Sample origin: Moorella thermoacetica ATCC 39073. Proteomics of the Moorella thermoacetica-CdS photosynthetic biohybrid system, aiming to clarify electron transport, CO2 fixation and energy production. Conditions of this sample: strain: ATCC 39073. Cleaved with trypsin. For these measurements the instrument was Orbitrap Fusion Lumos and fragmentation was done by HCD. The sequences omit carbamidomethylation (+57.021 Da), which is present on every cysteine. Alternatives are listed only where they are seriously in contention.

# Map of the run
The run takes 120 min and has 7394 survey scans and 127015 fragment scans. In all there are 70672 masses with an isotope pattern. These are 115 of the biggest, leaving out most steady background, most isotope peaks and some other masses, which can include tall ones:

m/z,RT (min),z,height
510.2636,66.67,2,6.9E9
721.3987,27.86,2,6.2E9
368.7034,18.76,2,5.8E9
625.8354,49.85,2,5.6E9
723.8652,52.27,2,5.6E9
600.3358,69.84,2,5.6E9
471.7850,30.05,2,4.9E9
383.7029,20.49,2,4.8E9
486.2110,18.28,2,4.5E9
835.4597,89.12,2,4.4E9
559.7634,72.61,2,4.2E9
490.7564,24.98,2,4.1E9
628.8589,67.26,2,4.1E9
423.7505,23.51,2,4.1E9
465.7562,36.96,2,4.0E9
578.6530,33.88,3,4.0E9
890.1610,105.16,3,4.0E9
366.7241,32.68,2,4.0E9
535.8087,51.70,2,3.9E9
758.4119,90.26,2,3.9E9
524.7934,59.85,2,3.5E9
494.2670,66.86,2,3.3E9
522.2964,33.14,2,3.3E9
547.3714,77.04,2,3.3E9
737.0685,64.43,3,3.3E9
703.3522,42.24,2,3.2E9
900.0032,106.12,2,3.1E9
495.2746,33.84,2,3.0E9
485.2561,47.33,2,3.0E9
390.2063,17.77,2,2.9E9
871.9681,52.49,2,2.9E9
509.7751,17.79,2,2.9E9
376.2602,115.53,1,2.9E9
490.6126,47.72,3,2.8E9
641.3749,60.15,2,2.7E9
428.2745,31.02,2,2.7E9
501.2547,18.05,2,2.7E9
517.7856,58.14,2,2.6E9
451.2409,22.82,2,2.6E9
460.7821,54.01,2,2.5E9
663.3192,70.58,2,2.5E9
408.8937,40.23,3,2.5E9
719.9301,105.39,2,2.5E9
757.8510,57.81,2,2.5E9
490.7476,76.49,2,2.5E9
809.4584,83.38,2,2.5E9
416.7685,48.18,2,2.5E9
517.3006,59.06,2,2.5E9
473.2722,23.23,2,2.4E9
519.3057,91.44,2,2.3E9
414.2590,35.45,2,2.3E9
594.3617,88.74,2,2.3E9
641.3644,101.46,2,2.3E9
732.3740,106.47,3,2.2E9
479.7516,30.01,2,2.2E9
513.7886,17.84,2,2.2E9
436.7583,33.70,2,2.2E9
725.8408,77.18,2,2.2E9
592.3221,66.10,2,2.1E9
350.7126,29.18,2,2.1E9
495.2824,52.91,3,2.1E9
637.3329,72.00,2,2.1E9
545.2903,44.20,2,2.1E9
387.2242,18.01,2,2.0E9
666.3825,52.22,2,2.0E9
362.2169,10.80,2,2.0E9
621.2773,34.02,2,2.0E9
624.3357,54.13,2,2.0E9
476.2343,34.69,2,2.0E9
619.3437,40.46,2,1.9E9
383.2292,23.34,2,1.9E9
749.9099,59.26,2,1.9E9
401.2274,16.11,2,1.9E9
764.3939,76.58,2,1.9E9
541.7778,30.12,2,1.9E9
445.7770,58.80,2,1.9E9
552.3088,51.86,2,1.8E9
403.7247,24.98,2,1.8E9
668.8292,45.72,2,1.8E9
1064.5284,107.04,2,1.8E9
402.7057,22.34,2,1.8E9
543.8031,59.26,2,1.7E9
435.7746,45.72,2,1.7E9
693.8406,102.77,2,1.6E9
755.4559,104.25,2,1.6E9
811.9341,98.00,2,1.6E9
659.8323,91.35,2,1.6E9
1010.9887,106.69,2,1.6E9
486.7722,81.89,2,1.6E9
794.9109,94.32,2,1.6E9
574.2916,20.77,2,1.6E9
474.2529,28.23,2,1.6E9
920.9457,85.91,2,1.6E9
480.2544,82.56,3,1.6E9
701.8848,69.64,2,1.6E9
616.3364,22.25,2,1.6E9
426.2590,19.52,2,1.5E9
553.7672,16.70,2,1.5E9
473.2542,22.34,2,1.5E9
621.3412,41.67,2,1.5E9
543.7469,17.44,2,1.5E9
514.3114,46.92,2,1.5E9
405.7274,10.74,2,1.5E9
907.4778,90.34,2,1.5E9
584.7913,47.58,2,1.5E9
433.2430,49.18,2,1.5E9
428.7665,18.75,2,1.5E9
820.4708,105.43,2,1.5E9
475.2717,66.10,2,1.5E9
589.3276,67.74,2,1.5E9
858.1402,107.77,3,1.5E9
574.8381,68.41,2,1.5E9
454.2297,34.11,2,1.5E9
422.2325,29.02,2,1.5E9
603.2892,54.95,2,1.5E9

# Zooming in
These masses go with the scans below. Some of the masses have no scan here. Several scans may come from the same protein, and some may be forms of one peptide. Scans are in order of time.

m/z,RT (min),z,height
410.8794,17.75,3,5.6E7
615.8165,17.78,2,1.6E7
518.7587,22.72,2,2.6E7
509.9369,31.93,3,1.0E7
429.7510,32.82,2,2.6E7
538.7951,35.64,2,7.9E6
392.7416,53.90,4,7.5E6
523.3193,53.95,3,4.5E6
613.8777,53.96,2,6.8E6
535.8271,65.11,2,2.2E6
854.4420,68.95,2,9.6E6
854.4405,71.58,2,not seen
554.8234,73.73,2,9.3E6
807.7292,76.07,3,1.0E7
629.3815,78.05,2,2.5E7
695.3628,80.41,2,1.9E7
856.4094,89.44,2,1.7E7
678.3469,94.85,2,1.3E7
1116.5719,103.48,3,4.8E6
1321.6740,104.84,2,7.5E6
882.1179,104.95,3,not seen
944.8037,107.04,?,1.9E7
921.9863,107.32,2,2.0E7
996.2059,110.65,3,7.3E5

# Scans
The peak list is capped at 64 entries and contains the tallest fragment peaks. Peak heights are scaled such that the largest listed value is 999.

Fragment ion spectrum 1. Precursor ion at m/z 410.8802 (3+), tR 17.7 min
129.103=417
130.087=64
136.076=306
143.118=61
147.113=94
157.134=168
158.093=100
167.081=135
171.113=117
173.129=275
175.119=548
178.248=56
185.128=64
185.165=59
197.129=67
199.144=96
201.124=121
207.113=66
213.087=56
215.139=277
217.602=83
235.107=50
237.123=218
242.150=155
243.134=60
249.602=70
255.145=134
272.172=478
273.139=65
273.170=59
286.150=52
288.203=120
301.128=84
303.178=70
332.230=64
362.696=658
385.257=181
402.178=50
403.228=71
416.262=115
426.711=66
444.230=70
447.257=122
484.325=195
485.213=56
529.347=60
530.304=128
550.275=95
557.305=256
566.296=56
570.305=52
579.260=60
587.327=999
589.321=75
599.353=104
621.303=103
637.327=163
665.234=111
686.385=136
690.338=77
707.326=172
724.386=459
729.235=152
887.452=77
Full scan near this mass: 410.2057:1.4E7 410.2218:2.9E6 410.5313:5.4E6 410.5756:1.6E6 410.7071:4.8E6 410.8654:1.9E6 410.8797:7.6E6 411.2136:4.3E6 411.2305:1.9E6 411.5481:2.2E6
Assigned peaks: 175.119 y1 +R; 303.178 y2 +Q; 416.262 y3 +L; 530.304 y4 +N; 587.327 y5 +G; 724.386 y6 +H; 362.696 y6^2; 887.452 y7 +Y; 444.230 y7^2; 243.134 b2 +LE; 158.093 y1-NH3; 286.150 y2-NH3; 570.305 y5-NH3; 215.139 a2; 242.150 int LQ; 301.128 int YH; 402.178 int TYH; 136.076 immonium Y
Rank 1: LETYHGNLQR [secure, 99%]
From: ATP-dependent protease subunit HslV (hslV, Q2RJP6)

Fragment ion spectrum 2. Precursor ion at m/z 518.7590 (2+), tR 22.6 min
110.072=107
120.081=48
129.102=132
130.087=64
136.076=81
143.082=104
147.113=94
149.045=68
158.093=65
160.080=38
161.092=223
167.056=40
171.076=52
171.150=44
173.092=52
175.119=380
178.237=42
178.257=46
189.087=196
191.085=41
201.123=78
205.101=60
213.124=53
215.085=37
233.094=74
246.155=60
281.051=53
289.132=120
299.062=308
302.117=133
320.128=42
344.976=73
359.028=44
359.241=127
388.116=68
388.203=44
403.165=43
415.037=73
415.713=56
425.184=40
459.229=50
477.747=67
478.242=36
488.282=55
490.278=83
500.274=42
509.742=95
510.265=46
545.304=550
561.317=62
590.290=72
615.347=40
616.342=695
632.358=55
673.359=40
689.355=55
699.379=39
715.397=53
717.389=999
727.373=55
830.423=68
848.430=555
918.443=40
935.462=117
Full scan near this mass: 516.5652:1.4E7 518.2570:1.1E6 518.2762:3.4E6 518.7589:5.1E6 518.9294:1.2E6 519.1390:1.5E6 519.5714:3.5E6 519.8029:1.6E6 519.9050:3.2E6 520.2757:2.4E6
Assigned peaks: 175.119 y1 +R; 246.155 y2 +A; 359.241 y3 +I; 488.282 y4 +E; 545.304 y5 +G; 616.342 y6 +A; 717.389 y7 +T; 848.430 y8 +M; 935.462 y9 +S; 189.087 b2 +TS; 320.128 b3 +M; 158.093 y1-NH3; 699.379 y7-H2O; 830.423 y8-H2O; 415.713 y8-H2O^2; 918.443 y9-NH3; 459.229 y9-H2O^2; 171.076 b2-H2O; 302.117 b3-H2O; 403.165 b4-H2O; 161.092 a2; 173.092 int TA; 205.101 int MT-CO; 215.085 int MT-H2O; 233.094 int MT
Rank 1: TSMTAGEIAR [secure, 99%]
From: ATP-dependent protease subunit HslV (hslV, Q2RJP6)

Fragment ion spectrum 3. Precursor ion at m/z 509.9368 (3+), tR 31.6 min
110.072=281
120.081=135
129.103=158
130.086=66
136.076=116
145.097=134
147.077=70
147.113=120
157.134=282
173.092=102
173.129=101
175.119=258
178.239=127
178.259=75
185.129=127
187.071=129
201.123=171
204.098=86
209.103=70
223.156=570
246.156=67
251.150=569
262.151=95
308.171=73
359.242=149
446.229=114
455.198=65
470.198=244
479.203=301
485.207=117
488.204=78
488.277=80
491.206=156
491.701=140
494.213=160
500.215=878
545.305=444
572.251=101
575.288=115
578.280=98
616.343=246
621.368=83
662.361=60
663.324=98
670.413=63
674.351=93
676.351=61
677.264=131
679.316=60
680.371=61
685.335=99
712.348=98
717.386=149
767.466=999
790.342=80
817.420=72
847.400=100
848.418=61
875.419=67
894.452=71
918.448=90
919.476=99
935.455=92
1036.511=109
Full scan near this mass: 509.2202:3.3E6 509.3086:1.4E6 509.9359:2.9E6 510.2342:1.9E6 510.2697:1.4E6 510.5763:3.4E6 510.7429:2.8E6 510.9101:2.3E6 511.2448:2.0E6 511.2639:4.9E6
Against scan 2, the neutral mass is about 491.29 Da heavier. Recurring here: that scan's y2, y3, y4, y5, y6, y7, y8 and y9. Shifted by that mass: scan 2's b2 to 680.371 (b7 here).
Assigned peaks: 175.119 y1 +R; 246.156 y2 +A; 359.242 y3 +I; 488.277 y4 +E; 545.305 y5 +G; 616.343 y6 +A; 717.386 y7 +T; 848.418 y8 +M; 935.455 y9 +S; 1036.511 y10 +T; 185.129 b2 +AL; 680.371 b7; 918.448 y9-NH3; 578.280 y11-H2O^2; 662.361 b7-H2O; 894.452 b9-H2O; 157.134 a2; 308.171 int VAH; 110.072 immonium H
Rank 1: ALVAHTSMTAGEIAR [secure, 99%]
From: ATP-dependent protease subunit HslV (hslV, Q2RJP6)

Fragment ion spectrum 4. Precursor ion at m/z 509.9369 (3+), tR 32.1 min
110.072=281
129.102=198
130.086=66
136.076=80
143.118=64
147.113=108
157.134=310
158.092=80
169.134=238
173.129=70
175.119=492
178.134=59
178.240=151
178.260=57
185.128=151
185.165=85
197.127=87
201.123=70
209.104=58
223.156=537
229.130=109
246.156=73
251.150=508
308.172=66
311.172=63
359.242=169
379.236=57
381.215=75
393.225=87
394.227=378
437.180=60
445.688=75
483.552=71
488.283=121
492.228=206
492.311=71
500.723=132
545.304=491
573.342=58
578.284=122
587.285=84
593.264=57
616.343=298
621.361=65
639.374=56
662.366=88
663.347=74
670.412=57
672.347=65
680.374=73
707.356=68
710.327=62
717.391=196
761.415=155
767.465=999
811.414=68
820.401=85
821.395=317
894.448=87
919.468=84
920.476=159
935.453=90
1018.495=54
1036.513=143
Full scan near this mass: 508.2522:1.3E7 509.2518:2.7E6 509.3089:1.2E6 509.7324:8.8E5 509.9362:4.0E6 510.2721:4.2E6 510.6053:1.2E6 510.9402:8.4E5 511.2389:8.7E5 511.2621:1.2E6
The same precursor as scan 3 and at about the same time. Shared peaks include scan 3's y2, y3, y4, y5, y6, y7, y9 and y10.
Assigned peaks: 175.119 y1 +R; 246.156 y2 +A; 359.242 y3 +I; 488.283 y4 +E; 545.304 y5 +G; 616.343 y6 +A; 717.391 y7 +T; 935.453 y9 +SM; 1036.513 y10 +T; 587.285 y11^2 +H; 672.347 y13^2 +VA; 185.128 b2 +AL; 680.374 b7; 811.414 b8 +M; 158.092 y1-NH3; 229.130 y2-NH3; 1018.495 y10-H2O; 578.284 y11-H2O^2; 662.366 b7-H2O; 894.448 b9-H2O; 157.134 a2; 308.172 int VAH; 110.072 immonium H
Rank 1: ALVAHTSMTAGEIAR [secure, 99%]
From: ATP-dependent protease subunit HslV (hslV, Q2RJP6)

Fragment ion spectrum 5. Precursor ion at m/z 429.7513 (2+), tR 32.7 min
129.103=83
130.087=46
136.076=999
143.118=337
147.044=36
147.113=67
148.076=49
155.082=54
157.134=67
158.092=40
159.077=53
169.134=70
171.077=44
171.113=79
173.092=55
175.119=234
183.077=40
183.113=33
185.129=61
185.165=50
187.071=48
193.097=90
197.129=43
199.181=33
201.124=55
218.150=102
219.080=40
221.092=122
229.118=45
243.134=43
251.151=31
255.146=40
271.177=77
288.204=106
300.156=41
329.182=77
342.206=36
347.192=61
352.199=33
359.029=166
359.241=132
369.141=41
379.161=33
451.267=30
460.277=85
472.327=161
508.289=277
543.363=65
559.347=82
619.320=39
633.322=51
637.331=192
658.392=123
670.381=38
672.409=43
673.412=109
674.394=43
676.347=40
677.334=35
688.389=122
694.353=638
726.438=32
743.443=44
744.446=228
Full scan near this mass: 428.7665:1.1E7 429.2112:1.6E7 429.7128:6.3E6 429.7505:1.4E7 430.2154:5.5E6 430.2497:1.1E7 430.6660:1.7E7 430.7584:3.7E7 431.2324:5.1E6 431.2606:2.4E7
Assigned peaks: 147.113 y1 +K; 218.150 y2 +A; 347.192 y3 +E; 460.277 y4 +I; 559.347 y5 +V; 688.389 y6 +E; 171.113 b2 +GL; 300.156 b3 +E; 129.103 y1-H2O; 130.087 y1-NH3; 201.124 y2-NH3; 329.182 y3-H2O; 670.381 y6-H2O; 143.118 a2
Rank 1: GLEVIEAK [secure, 99%]
From: 1-deoxy-D-xylulose 5-phosphate reductoisomerase (dxr, Q2RJN4)
Probable co-eluting peptide: YGEGYLR, 2+, precursor 429.21. Ions: 175.119 y1; 221.092 b2; 288.204 y2; 451.267 y3; 508.289 y4; 637.331 y5; 694.353 y6

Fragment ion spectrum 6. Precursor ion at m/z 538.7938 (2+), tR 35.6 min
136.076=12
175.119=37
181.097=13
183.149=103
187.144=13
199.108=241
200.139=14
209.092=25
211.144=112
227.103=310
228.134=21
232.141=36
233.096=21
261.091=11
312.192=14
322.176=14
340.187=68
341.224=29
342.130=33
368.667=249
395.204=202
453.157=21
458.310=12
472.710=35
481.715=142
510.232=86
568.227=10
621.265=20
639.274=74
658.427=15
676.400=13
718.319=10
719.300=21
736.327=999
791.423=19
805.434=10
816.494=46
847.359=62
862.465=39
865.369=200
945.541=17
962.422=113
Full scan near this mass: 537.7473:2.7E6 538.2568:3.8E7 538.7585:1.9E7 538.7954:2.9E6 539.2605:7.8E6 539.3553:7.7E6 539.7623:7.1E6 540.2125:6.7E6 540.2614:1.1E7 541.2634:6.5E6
Assigned peaks: 175.119 y1 +R; 458.310 y4 +IAV; 658.427 y6 +TV; 816.494 y8 +GT; 945.541 y9 +E; 261.091 b2 +ME; 233.096 a2
Rank 1: MEGTTVIAVR [probable, 90%]
From: ATP-dependent protease subunit HslV (hslV, Q2RJP6)
Probable co-eluting peptide: LPEPEDYGR, 2+, precursor 538.26. Ions: 211.144 b2; 232.141 y2; 340.187 b3; 395.204 y3; 510.232 y4; 639.274 y5; 736.327 y6; 865.369 y7; 962.422 y8

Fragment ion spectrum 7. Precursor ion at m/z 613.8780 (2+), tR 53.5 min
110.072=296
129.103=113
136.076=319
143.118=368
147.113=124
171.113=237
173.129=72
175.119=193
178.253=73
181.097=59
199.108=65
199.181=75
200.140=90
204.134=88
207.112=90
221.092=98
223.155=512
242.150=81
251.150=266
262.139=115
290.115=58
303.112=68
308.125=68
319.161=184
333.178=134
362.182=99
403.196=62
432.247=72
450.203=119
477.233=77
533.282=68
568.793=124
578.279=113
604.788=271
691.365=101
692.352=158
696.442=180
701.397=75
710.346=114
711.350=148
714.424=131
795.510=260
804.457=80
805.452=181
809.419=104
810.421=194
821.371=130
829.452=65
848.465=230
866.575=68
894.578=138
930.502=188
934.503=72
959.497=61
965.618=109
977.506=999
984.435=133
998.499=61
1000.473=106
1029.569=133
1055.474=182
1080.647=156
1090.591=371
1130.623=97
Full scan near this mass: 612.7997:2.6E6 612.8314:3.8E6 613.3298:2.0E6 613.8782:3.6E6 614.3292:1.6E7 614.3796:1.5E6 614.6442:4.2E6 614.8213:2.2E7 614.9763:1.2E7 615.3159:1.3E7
Assigned peaks: 147.113 y1 +K; 262.139 y2 +D; 333.178 y3 +A; 432.247 y4 +V; 696.442 b6; 795.510 b7 +V; 894.578 b8 +V; 965.618 b9 +A; 1080.647 b10 +D; 129.103 y1-H2O
Rank 1: RLEALLVVADK [probable, 90%]
From: ATP-dependent protease subunit HslV (hslV, Q2RJP6)
Probable co-eluting peptide: YGSILLTGTDGK, 2+, precursor 612.83. Ions: 204.134 y2; 221.092 b2; 308.125 b3; 319.161 y3; 477.233 y5; 578.279 y6; 691.365 y7; 805.452 b8

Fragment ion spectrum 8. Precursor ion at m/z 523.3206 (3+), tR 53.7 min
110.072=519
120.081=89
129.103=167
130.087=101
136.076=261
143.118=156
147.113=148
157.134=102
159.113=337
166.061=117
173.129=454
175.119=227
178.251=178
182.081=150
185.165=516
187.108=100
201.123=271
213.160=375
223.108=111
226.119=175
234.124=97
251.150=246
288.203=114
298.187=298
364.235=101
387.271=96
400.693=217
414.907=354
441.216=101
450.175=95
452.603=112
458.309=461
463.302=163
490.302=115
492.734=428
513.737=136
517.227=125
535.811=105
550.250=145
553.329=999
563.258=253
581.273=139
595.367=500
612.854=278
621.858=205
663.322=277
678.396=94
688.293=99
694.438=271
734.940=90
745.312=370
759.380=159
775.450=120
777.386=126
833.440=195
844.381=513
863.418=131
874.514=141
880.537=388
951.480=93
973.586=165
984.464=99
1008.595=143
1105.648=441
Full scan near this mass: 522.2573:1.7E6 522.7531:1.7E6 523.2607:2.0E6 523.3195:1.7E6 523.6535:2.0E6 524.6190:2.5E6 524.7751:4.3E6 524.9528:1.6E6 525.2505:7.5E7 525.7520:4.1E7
Assigned peaks: 175.119 y1 +R; 387.271 y3 +LV; 458.309 y4 +A; 595.367 y5 +H; 298.187 y5^2; 694.438 y6 +V; 880.537 y8 +SV; 1008.595 y9 +Q; 1105.648 y10 +P; 553.329 y10^2; 621.858 y11^2 +H; 414.907 y11^3; 678.396 y12^2 +I; 452.603 y12^3; 734.940 y13^2 +L; 213.160 b2 +VL; 463.302 b4 +IH; 775.450 b7 +PQS; 874.514 b8 +V; 973.586 b9 +V; 612.854 y11-H2O^2; 185.165 a2; 159.113 int SV-CO; 187.108 int SV; 226.119 int PQ; 251.150 int IH; 364.235 int LIH; 110.072 immonium H
Rank 1: VLIHPQSVVHALVR [secure, 99%]
From: 1-deoxy-D-xylulose 5-phosphate reductoisomerase (dxr, Q2RJN4)

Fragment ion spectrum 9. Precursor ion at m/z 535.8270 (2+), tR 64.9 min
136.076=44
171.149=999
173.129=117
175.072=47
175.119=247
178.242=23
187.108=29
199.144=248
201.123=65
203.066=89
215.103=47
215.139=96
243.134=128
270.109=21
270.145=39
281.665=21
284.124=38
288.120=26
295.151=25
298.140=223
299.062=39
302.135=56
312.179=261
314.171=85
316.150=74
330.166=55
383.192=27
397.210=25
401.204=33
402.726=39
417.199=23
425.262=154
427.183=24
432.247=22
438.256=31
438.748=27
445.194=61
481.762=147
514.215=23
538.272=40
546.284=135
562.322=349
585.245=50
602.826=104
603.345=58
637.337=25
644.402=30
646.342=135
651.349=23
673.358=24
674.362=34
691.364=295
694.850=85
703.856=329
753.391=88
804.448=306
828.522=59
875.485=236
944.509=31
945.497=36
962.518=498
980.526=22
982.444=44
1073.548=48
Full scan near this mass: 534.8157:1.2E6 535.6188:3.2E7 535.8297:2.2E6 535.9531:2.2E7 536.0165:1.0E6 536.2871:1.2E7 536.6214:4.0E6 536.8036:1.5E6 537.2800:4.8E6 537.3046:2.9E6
Assigned peaks: 432.247 y4; 644.402 y6 +LV; 828.522 y8 +AL; 243.134 b2 +LE; 314.171 b3 +A; 316.150 y3-NH3; 215.139 a2
Rank 1: LEALLVVADK [probable, 90%]
From: ATP-dependent protease subunit HslV (hslV, Q2RJP6)

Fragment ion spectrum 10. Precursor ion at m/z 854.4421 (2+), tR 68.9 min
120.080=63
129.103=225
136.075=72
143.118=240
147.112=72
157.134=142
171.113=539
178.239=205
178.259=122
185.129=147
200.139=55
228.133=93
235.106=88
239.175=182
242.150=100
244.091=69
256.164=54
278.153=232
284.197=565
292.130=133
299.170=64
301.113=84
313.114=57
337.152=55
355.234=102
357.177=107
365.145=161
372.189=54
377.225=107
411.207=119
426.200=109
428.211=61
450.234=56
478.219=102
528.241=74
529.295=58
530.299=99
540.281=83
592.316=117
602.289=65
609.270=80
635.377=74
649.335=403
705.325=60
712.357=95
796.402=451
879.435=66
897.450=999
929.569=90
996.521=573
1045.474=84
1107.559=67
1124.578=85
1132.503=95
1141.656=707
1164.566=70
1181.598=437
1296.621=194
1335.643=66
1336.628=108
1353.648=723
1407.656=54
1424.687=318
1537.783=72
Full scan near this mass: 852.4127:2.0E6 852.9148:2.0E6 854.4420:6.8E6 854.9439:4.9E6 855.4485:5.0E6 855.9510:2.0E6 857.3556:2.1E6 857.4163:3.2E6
Assigned peaks: 147.112 y1 +K; 278.153 y2 +M; 377.225 y3 +V; 592.316 y5 +NT; 649.335 y6 +G; 796.402 y7 +F; 897.450 y8 +T; 996.521 y9 +V; 1124.578 y10 +Q; 1181.598 y11 +G; 1296.621 y12 +D; 1353.648 y13 +G; 1424.687 y14 +A; 171.113 b2 +VA; 284.197 b3 +L; 355.234 b4 +A; 712.357 b8; 129.103 y1-H2O; 879.435 y8-H2O; 1107.559 y10-NH3; 1164.566 y11-NH3; 1335.643 y13-H2O; 1336.628 y13-NH3; 1407.656 y14-NH3; 143.118 a2; 157.134 int AL-CO; 185.129 int AL; 200.139 int QV-CO; 228.133 int QV; 242.150 int LAG; 244.091 int AGD; 256.164 int ALA; 301.113 int DGQ; 357.177 int LAGD; 372.189 int GNTV; 120.080 immonium F
Rank 1: VALAGDGQVTFGNTVMK [secure, 99%]
From: ATP-dependent protease subunit HslV (hslV, Q2RJP6)

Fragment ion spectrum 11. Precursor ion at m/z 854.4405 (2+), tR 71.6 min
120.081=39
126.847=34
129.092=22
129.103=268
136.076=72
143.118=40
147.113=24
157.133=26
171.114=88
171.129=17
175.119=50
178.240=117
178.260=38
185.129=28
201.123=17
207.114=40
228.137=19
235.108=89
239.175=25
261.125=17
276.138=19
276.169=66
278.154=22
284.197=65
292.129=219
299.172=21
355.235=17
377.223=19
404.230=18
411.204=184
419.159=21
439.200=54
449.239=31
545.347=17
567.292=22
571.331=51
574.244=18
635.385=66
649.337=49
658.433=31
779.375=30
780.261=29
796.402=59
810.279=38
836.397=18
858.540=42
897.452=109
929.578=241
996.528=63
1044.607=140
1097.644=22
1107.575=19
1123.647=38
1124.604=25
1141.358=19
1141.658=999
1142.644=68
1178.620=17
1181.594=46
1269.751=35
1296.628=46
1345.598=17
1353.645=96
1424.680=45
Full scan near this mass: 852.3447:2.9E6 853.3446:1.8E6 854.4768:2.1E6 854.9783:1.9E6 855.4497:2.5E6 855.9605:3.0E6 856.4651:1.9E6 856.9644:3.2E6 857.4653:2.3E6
Same precursor as scan 10, but 3 min later. Shared peaks include that scan's y6, y7, y8, y9, y11, y12, y13 and y14.
Assigned peaks: 147.113 y1 +K; 278.154 y2 +M; 377.223 y3 +V; 649.337 y6 +GNT; 796.402 y7 +F; 897.452 y8 +T; 996.528 y9 +V; 1181.594 y11 +GQ; 1296.628 y12 +D; 1353.645 y13 +G; 1424.680 y14 +A; 171.114 b2 +VA; 284.197 b3 +L; 355.235 b4 +A; 129.103 y1-H2O; 261.125 y2-NH3; 779.375 y7-NH3; 143.118 a2; 120.081 immonium F
Rank 1: VALAGDGQVTFGNTVMK [secure, 99%]
From: ATP-dependent protease subunit HslV (hslV, Q2RJP6)

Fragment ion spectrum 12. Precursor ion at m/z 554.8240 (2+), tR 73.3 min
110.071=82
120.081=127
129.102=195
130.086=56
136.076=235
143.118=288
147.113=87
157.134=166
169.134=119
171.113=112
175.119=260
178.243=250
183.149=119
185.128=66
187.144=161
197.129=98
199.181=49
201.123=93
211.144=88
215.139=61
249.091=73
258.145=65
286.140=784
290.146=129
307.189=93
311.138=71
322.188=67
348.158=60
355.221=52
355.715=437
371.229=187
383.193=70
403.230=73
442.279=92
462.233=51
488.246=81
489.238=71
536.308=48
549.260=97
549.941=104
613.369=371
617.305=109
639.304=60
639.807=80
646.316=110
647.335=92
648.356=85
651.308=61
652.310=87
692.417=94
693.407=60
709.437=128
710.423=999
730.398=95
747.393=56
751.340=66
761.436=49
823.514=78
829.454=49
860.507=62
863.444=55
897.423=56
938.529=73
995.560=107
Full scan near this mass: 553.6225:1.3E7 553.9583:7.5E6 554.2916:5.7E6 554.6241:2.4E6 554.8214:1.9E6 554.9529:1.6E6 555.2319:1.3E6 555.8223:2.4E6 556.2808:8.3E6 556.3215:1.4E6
Assigned peaks: 175.119 y1 +R; 290.146 y2 +D; 403.230 y3 +I; 613.369 y5 +LP; 307.189 y5^2; 710.423 y6 +P; 355.715 y6^2; 938.529 y8 +VE; 171.113 b2 +GL; 692.417 y6-H2O; 143.118 a2; 536.308 int PLPID
Rank 1: GLVEPLPIDR [probable, 90%] or GLVEPPLIDR [outside chance, 5%]
The peaks leave doubt about the order of one residue pair.
From: SLH domain-containing protein (Moth_0748, Q2RKH3)

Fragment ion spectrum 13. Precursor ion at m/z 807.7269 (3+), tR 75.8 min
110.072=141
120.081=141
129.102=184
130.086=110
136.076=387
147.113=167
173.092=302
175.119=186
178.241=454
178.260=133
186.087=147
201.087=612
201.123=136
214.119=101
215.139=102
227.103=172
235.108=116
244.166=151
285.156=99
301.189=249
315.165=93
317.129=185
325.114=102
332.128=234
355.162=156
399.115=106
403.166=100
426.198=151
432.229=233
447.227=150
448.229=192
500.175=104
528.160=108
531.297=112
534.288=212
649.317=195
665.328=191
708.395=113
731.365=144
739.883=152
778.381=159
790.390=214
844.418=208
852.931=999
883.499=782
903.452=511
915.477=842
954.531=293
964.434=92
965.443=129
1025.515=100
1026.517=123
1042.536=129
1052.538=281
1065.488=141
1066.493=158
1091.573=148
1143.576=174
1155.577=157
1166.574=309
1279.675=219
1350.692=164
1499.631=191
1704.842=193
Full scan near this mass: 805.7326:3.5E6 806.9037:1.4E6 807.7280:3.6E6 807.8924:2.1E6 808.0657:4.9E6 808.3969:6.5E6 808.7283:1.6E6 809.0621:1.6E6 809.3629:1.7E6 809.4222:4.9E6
Assigned peaks: 147.113 y1 +K; 244.166 y2 +P; 301.189 y3 +G; 432.229 y4 +M; 531.297 y5 +V; 915.477 y8 +PTW; 1052.538 y9 +H; 1166.574 y10 +N; 1279.675 y11 +L; 1350.692 y12 +A; 739.883 y13^2 +Q; 1704.842 y15 +PE; 852.931 y15^2; 903.452 y16^2 +T; 201.087 b2 +AE; 332.128 b3 +M; 403.166 b4 +A; 129.102 y1-H2O; 130.086 y1-NH3; 731.365 y13-NH3^2; 844.418 y15-NH3^2; 173.092 a2; 186.087 int AN; 201.123 int VT; 214.119 int NV; 227.103 int PE; 285.156 int ANV; 315.165 int NVT; 317.129 int MAN; 355.162 int PEQ; 426.198 int PEQA; 110.072 immonium H
Rank 1: AEMANVTPEQALNHPTWVMGPK [secure, 99%]
From: 1-deoxy-D-xylulose 5-phosphate reductoisomerase (dxr, Q2RJN4)

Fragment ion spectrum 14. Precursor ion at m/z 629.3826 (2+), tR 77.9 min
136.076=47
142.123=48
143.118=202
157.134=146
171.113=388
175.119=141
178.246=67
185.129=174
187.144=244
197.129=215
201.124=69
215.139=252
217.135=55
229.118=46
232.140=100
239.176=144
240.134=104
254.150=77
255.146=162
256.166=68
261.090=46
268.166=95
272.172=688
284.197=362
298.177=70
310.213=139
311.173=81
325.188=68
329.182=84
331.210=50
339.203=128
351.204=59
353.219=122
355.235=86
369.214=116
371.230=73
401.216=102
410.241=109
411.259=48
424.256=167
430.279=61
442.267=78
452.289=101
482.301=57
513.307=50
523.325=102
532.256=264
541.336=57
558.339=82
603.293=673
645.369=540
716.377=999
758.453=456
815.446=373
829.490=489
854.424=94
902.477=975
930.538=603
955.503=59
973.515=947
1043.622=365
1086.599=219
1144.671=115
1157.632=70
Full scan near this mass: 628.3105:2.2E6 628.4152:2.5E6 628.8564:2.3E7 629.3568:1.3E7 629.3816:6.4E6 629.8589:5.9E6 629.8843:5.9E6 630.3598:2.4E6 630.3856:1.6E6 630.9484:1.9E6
Assigned peaks: 175.119 y1 +R; 232.140 y2 +G; 331.210 y3 +V; 430.279 y4 +V; 558.339 y5 +Q; 645.369 y6 +S; 758.453 y7 +I; 829.490 y8 +A; 930.538 y9 +T; 1043.622 y10 +L; 1144.671 y11 +T; 215.139 b2 +IT; 513.307 y10-H2O^2; 197.129 b2-H2O; 310.213 b3-H2O; 411.259 b4-H2O; 482.301 b5-H2O; 187.144 a2; 256.166 int VVG; 311.173 int ISQ-H2O; 329.182 int ISQ
Rank 1: ITLTAISQVVGR [uncertain, 50%] or ITITAISQVVGR [uncertain, 50%]
These differ only by I and L, which have the same mass.
From: 1-deoxy-D-xylulose 5-phosphate reductoisomerase (dxr, Q2RJN4)
Probable co-eluting peptide: VAIASVLAMEPR, 2+, precursor 628.86. Ions: 171.113 b2; 272.172 y2; 284.197 b3; 355.235 b4; 401.216 y3; 442.267 b5; 532.256 y4; 541.336 b6; 603.293 y5; 716.377 y6; 815.446 y7; 902.477 y8; 973.515 y9; 1086.599 y10; 1157.632 y11

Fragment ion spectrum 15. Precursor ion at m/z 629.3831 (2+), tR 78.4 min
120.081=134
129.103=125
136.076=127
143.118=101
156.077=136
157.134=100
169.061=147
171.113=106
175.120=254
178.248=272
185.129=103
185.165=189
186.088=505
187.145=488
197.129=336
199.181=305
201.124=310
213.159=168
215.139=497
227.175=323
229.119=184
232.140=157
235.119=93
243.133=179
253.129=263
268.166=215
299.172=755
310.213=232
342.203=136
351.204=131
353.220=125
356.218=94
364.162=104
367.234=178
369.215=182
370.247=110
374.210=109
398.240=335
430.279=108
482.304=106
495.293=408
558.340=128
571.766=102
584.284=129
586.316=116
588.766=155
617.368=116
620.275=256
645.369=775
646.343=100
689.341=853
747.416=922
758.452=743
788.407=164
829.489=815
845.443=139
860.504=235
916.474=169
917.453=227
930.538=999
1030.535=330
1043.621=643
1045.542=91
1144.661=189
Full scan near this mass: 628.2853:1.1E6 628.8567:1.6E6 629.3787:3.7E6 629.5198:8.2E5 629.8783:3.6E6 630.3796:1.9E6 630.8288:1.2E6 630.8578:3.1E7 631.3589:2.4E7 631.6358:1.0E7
Assigned peaks: 175.120 y1 +R; 232.140 y2 +G; 430.279 y4 +VV; 558.340 y5 +Q; 645.369 y6 +S; 758.452 y7 +I; 829.489 y8 +A; 930.538 y9 +T; 1043.621 y10 +L; 1144.661 y11 +T; 215.139 b2 +IT; 197.129 b2-H2O; 310.213 b3-H2O; 187.145 a2
Rank 1: ITLTAISQVVGR [uncertain, 50%] or ITITAISQVVGR [uncertain, 50%]
These differ only by I and L, which have the same mass.
From: 1-deoxy-D-xylulose 5-phosphate reductoisomerase (dxr, Q2RJN4)

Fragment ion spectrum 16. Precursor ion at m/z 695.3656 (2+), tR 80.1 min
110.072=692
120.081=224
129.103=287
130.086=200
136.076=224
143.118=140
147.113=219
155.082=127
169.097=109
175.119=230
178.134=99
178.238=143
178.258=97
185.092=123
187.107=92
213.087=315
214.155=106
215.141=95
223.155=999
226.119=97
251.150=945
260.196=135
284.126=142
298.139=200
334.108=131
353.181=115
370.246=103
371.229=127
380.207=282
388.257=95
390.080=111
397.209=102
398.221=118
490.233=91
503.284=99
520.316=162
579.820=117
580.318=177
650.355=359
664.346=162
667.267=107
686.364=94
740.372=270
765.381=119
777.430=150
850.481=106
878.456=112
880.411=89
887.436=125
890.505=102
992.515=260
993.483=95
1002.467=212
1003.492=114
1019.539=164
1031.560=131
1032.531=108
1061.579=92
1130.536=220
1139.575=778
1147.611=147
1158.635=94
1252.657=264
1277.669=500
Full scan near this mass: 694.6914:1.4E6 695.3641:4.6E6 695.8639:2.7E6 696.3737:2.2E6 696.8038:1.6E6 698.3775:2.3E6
Assigned peaks: 147.113 y1 +K; 260.196 y2 +I; 388.257 y3 +Q; 503.284 y4 +D; 650.355 y5 +F; 765.381 y6 +D; 878.456 y7 +L; 992.515 y8 +N; 1139.575 y9 +F; 1252.657 y10 +L; 251.150 b2 +HL; 398.221 b3 +F; 740.372 b6 +NLD; 887.436 b7 +F; 1002.467 b8 +D; 1130.536 b9 +Q; 129.103 y1-H2O; 130.086 y1-NH3; 370.246 y3-H2O; 371.229 y3-NH3; 380.207 b3-H2O; 223.155 a2; 686.364 precursor-H2O^2; 490.233 int FNLD; 110.072 immonium H; 120.081 immonium F
Rank 1: HLFNLDFDQIK [secure, 99%]
From: 1-deoxy-D-xylulose 5-phosphate reductoisomerase (dxr, Q2RJN4)

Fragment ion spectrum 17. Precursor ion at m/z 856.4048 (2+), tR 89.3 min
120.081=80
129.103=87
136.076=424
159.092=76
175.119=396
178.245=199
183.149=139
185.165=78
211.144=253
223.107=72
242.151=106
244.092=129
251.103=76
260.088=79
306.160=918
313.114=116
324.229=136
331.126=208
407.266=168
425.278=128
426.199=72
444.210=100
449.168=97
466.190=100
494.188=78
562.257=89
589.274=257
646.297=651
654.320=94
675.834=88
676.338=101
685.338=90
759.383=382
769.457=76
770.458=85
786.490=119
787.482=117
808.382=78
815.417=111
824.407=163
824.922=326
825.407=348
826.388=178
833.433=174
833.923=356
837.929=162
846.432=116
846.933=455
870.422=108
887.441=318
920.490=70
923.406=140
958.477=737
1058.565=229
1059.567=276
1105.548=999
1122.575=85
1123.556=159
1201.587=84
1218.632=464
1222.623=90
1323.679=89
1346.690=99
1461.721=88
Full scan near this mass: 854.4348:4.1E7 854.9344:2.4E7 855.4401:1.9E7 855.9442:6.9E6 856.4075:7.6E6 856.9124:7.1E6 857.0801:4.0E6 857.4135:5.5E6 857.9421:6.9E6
Assigned peaks: 175.119 y1 +R; 306.160 y2 +M; 589.274 y5 +PAD; 646.297 y6 +G; 759.383 y7 +L; 887.441 y8 +Q; 958.477 y9 +A; 1105.548 y10 +F; 1218.632 y11 +L; 1346.690 y13 +GA; 1461.721 y14 +D; 251.103 b2 +YS; 494.188 b5 +DGA; 870.422 y8-NH3; 223.107 a2; 242.151 int QL; 244.092 int DGA; 260.088 int SDG; 331.126 int SDGA; 120.081 immonium F; 136.076 immonium Y
Rank 1: YSDGALFAQLGPADMR [probable, 90%]
From: 1-deoxy-D-xylulose 5-phosphate reductoisomerase (dxr, Q2RJN4)

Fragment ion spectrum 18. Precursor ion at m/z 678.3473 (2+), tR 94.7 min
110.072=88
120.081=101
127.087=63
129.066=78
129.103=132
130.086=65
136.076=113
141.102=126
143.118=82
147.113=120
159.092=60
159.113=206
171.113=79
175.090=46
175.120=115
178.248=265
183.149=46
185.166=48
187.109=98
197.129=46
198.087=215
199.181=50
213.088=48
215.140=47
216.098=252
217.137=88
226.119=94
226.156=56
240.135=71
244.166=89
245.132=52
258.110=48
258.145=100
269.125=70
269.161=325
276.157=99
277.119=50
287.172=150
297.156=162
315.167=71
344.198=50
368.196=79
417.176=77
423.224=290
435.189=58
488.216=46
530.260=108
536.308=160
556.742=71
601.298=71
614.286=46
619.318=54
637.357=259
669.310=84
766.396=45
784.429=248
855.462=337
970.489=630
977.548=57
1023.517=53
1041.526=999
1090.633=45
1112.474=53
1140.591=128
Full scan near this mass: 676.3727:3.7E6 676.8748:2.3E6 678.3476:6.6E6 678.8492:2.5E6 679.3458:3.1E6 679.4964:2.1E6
Assigned peaks: 147.113 y1 +K; 276.157 y2 +E; 423.224 y3 +F; 536.308 y4 +L; 637.357 y5 +T; 784.429 y6 +F; 855.462 y7 +A; 970.489 y8 +D; 1041.526 y9 +A; 1140.591 y10 +V; 129.066 b2 +AG; 216.098 b3 +S; 315.167 b4 +V; 129.103 y1-H2O; 130.086 y1-NH3; 258.145 y2-H2O; 1023.517 y9-H2O; 198.087 b3-H2O; 297.156 b4-H2O; 368.196 b5-H2O; 287.172 a4; 143.118 int VA-CO; 159.113 int SV-CO; 171.113 int VA; 187.109 int SV; 197.129 int TL-H2O; 215.140 int TL; 258.110 int ADA; 277.119 int FE; 435.189 int DAFT; 120.081 immonium F
Rank 1: AGSVADAFTLFEK [secure, 99%]
From: ATP-dependent protease subunit HslV (hslV, Q2RJP6)

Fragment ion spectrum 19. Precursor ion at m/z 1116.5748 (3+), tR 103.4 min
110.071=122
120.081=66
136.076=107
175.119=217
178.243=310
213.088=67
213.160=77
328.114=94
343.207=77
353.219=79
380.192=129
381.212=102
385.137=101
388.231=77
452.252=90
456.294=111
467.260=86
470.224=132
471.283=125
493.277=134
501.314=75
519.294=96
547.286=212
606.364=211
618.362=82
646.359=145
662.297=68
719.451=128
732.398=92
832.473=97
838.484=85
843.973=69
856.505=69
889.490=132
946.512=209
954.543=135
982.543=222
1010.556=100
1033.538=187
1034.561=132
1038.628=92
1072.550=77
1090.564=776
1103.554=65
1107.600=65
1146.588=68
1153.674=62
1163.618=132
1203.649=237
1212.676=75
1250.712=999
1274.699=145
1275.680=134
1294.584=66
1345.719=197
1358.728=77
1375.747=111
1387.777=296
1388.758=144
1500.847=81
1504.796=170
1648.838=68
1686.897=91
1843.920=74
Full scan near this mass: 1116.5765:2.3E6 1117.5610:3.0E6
Assigned peaks: 175.119 y1 +R; 388.231 y4 +AAA; 501.314 y5 +L; 832.473 y8 +PYA; 889.490 y9 +G; 946.512 y10 +G; 1033.538 y11 +S; 1090.564 y12 +G; 1203.649 y13 +I; 1274.699 y14 +A; 1345.719 y15 +A; 380.192 b3 +EHL; 493.277 b4 +L; 606.364 b5 +I; 719.451 b6 +I; 1034.561 b10; 1163.618 b11 +E; 1375.747 b13 +IV; 1504.796 b14 +E; 1072.550 b21^2; 1146.588 b11-NH3; 1358.728 b13-NH3; 213.088 int PD; 213.160 int IV; 328.114 int PDD; 385.137 int PDDG; 110.071 immonium H; 136.076 immonium Y
Rank 1: EHLLIISGNGEIVEPDDGIAAIGSGGPYALAAAR selected as M+1 [favoured, 75%] or EHLLIISGN(deam)GEIVEPDDGIAAIGSGGPYALAAAR [outside chance, 15%]
Either deamidation, or the instrument picked a heavier isotope.
From: ATP-dependent protease subunit HslV (hslV, Q2RJP6)

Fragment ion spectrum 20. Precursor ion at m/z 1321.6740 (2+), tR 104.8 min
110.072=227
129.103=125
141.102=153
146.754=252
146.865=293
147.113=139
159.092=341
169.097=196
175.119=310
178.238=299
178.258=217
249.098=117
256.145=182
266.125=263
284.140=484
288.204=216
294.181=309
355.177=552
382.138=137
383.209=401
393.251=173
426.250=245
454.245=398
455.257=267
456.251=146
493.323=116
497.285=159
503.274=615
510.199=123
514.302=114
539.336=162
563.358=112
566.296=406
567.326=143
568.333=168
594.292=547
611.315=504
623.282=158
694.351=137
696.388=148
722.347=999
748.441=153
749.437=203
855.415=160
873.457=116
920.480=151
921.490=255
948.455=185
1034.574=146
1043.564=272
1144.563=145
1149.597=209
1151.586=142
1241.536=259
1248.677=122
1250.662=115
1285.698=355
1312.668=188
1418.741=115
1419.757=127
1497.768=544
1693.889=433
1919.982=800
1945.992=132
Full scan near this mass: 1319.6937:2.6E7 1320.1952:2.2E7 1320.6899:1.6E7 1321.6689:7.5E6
Assigned peaks: 175.119 y1 +R; 503.274 y4 +AWA; 873.457 y8; 1043.564 y10 +GI; 1285.698 y12 +LE; 1497.768 y14 +PD; 1693.889 y16 +PV; 1919.982 y18 +PE; 594.292 b5; 722.347 b6 +Q; 1144.563 b10; 566.296 a5; 694.351 a6; 1312.668 precursor-NH3^2; 294.181 int PVP; 382.138 int DEH; 110.072 immonium H; 159.092 immonium W
Rank 1: VLDEHQPEPVPDLEGILAADAWAR selected as M+1 [probable, 90%]
From: 1-deoxy-D-xylulose 5-phosphate reductoisomerase (dxr, Q2RJN4)

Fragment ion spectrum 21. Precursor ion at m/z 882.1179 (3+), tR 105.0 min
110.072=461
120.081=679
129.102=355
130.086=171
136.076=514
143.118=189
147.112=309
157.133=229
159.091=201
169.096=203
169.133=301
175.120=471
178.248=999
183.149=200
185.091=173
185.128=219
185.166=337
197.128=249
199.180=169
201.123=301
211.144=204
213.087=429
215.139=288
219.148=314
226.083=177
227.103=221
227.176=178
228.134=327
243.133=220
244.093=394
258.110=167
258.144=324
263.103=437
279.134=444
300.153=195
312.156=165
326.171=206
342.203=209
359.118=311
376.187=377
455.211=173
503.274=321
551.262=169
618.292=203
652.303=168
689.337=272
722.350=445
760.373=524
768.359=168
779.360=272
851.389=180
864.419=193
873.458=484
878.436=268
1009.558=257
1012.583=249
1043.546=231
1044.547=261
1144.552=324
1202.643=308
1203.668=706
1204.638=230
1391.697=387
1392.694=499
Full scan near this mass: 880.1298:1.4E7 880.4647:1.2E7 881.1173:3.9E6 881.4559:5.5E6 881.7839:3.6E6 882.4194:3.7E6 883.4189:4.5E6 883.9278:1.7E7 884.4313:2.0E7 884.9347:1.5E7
Assigned peaks: 175.120 y1 +R; 503.274 y4 +AWA; 618.292 y5 +D; 689.337 y6 +A; 760.373 y7 +A; 873.458 y8 +L; 1043.546 y10 +GI; 722.350 b6; 1144.552 b10; 185.166 a2; 258.110 int AAD; 300.153 int LEG; 312.156 int VPD; 326.171 int EPV; 455.211 int PDLE; 110.072 immonium H; 159.091 immonium W; 1044.547 y10 13C
Rank 1: VLDEHQPEPVPDLEGILAADAWAR selected as M+3 [probable, 90%]
From: 1-deoxy-D-xylulose 5-phosphate reductoisomerase (dxr, Q2RJN4)

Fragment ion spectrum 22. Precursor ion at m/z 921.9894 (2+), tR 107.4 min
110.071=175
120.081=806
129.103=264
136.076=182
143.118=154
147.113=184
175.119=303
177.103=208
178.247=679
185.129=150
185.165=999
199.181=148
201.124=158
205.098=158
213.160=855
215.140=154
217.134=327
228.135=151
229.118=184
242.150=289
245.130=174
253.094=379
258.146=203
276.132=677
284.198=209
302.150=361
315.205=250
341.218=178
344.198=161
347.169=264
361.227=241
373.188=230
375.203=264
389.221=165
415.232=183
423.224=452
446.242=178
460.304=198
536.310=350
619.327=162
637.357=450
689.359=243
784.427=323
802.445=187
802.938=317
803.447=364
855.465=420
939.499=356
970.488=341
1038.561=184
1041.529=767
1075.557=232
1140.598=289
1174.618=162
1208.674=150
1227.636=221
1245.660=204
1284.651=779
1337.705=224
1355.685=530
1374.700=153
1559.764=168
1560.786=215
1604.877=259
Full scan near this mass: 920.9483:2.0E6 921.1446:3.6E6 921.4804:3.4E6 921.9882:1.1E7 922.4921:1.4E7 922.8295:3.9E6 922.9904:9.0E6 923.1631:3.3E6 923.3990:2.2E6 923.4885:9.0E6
Compared with scan 18, this peptide measures about 487.28 Da heavier. Shared peaks include scan 18's y3, y4, y5, y6, y7, y8, y9 and y10. Moved by the same mass: that scan's b4 to 802.445 (b9 here).
Assigned peaks: 147.113 y1 +K; 423.224 y3 +FE; 536.310 y4 +L; 637.357 y5 +T; 784.427 y6 +F; 855.465 y7 +A; 970.488 y8 +D; 1041.529 y9 +A; 1140.598 y10 +V; 1227.636 y11 +S; 1284.651 y12 +G; 1355.685 y13 +A; 1559.764 y15 +GF; 213.160 b2 +VL; 284.198 b3 +A; 341.218 b4 +G; 802.445 b9; 129.103 y1-H2O; 258.146 y2-H2O; 185.165 a2; 177.103 int GF-CO; 205.098 int GF; 215.140 int TL; 242.150 int LAG; 389.221 int LAGF; 120.081 immonium F
Rank 1: VLAGFAGSVADAFTLFEK [secure, 99%]
From: ATP-dependent protease subunit HslV (hslV, Q2RJP6)
Probable co-eluting peptide: LAPFGAFVEVEPGIEGLVHISQLADR, 3+, precursor 922.16. Ions: 175.119 y1; 185.129 b2; 689.359 y6; 803.447 b8; 939.499 y8; 1208.674 y11; 1604.877 y15

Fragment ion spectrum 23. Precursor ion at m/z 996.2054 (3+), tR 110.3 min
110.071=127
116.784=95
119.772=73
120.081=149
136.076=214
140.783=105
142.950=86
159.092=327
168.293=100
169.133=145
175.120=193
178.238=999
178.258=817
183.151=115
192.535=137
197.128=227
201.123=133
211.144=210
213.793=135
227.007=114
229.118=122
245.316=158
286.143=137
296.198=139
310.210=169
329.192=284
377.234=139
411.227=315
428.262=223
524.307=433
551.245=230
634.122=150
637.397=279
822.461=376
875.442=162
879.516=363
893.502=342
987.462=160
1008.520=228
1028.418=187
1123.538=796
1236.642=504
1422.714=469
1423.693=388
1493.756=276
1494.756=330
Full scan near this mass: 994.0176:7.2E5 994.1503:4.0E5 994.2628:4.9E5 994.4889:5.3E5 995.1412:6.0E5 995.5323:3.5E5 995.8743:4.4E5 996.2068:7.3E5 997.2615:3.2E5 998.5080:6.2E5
Assigned peaks: -
Rank 1: no reliable match

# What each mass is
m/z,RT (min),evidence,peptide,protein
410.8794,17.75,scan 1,LETYHGNLQR,hslV
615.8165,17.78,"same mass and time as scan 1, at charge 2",LETYHGNLQR,hslV
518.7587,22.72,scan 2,TSMTAGEIAR,hslV
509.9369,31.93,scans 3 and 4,ALVAHTSMTAGEIAR,hslV
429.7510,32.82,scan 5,GLEVIEAK,dxr
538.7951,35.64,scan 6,MEGTTVIAVR,hslV
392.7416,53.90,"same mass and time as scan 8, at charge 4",VLIHPQSVVHALVR,dxr
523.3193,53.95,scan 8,VLIHPQSVVHALVR,dxr
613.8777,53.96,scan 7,RLEALLVVADK,hslV
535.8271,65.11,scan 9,LEALLVVADK,hslV
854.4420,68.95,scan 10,VALAGDGQVTFGNTVMK,hslV
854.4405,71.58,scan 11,VALAGDGQVTFGNTVMK,hslV
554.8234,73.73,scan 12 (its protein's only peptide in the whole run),GLVEPLPIDR,SLH domain-containing protein (Q2RKH3) (rests on one peptide)
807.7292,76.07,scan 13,AEMANVTPEQALNHPTWVMGPK,dxr
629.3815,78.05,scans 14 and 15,ITLTAISQVVGR (I or L uncertain),dxr
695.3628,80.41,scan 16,HLFNLDFDQIK,dxr
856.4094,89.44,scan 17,YSDGALFAQLGPADMR,dxr
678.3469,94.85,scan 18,AGSVADAFTLFEK,hslV
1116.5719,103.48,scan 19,EHLLIISGNGEIVEPDDGIAAIGSGGPYALAAAR selected as M+1 (uncertain),hslV
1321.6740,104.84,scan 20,VLDEHQPEPVPDLEGILAADAWAR selected as M+1,dxr
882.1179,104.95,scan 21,VLDEHQPEPVPDLEGILAADAWAR selected as M+3,dxr
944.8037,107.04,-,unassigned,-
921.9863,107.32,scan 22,VLAGFAGSVADAFTLFEK,hslV
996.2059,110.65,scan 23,unassigned,-

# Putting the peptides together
- Scans 1, 2, 3, 4, 6, 7, 9, 10, 11, 18, 19 and 22: 10 peptides of ATP-dependent protease subunit HslV (hslV, Q2RJP6). These scans cover residues 1-10, 15-31, 45-62, 67-76 and 93-152 of its 174 residues.
- Scans 5, 8, 13, 14, 15, 16, 17, 20 and 21: 7 peptides of 1-deoxy-D-xylulose 5-phosphate reductoisomerase (dxr, Q2RJN4). These scans cover residues 183-204, 216-264 and 338-373 of its 385 residues.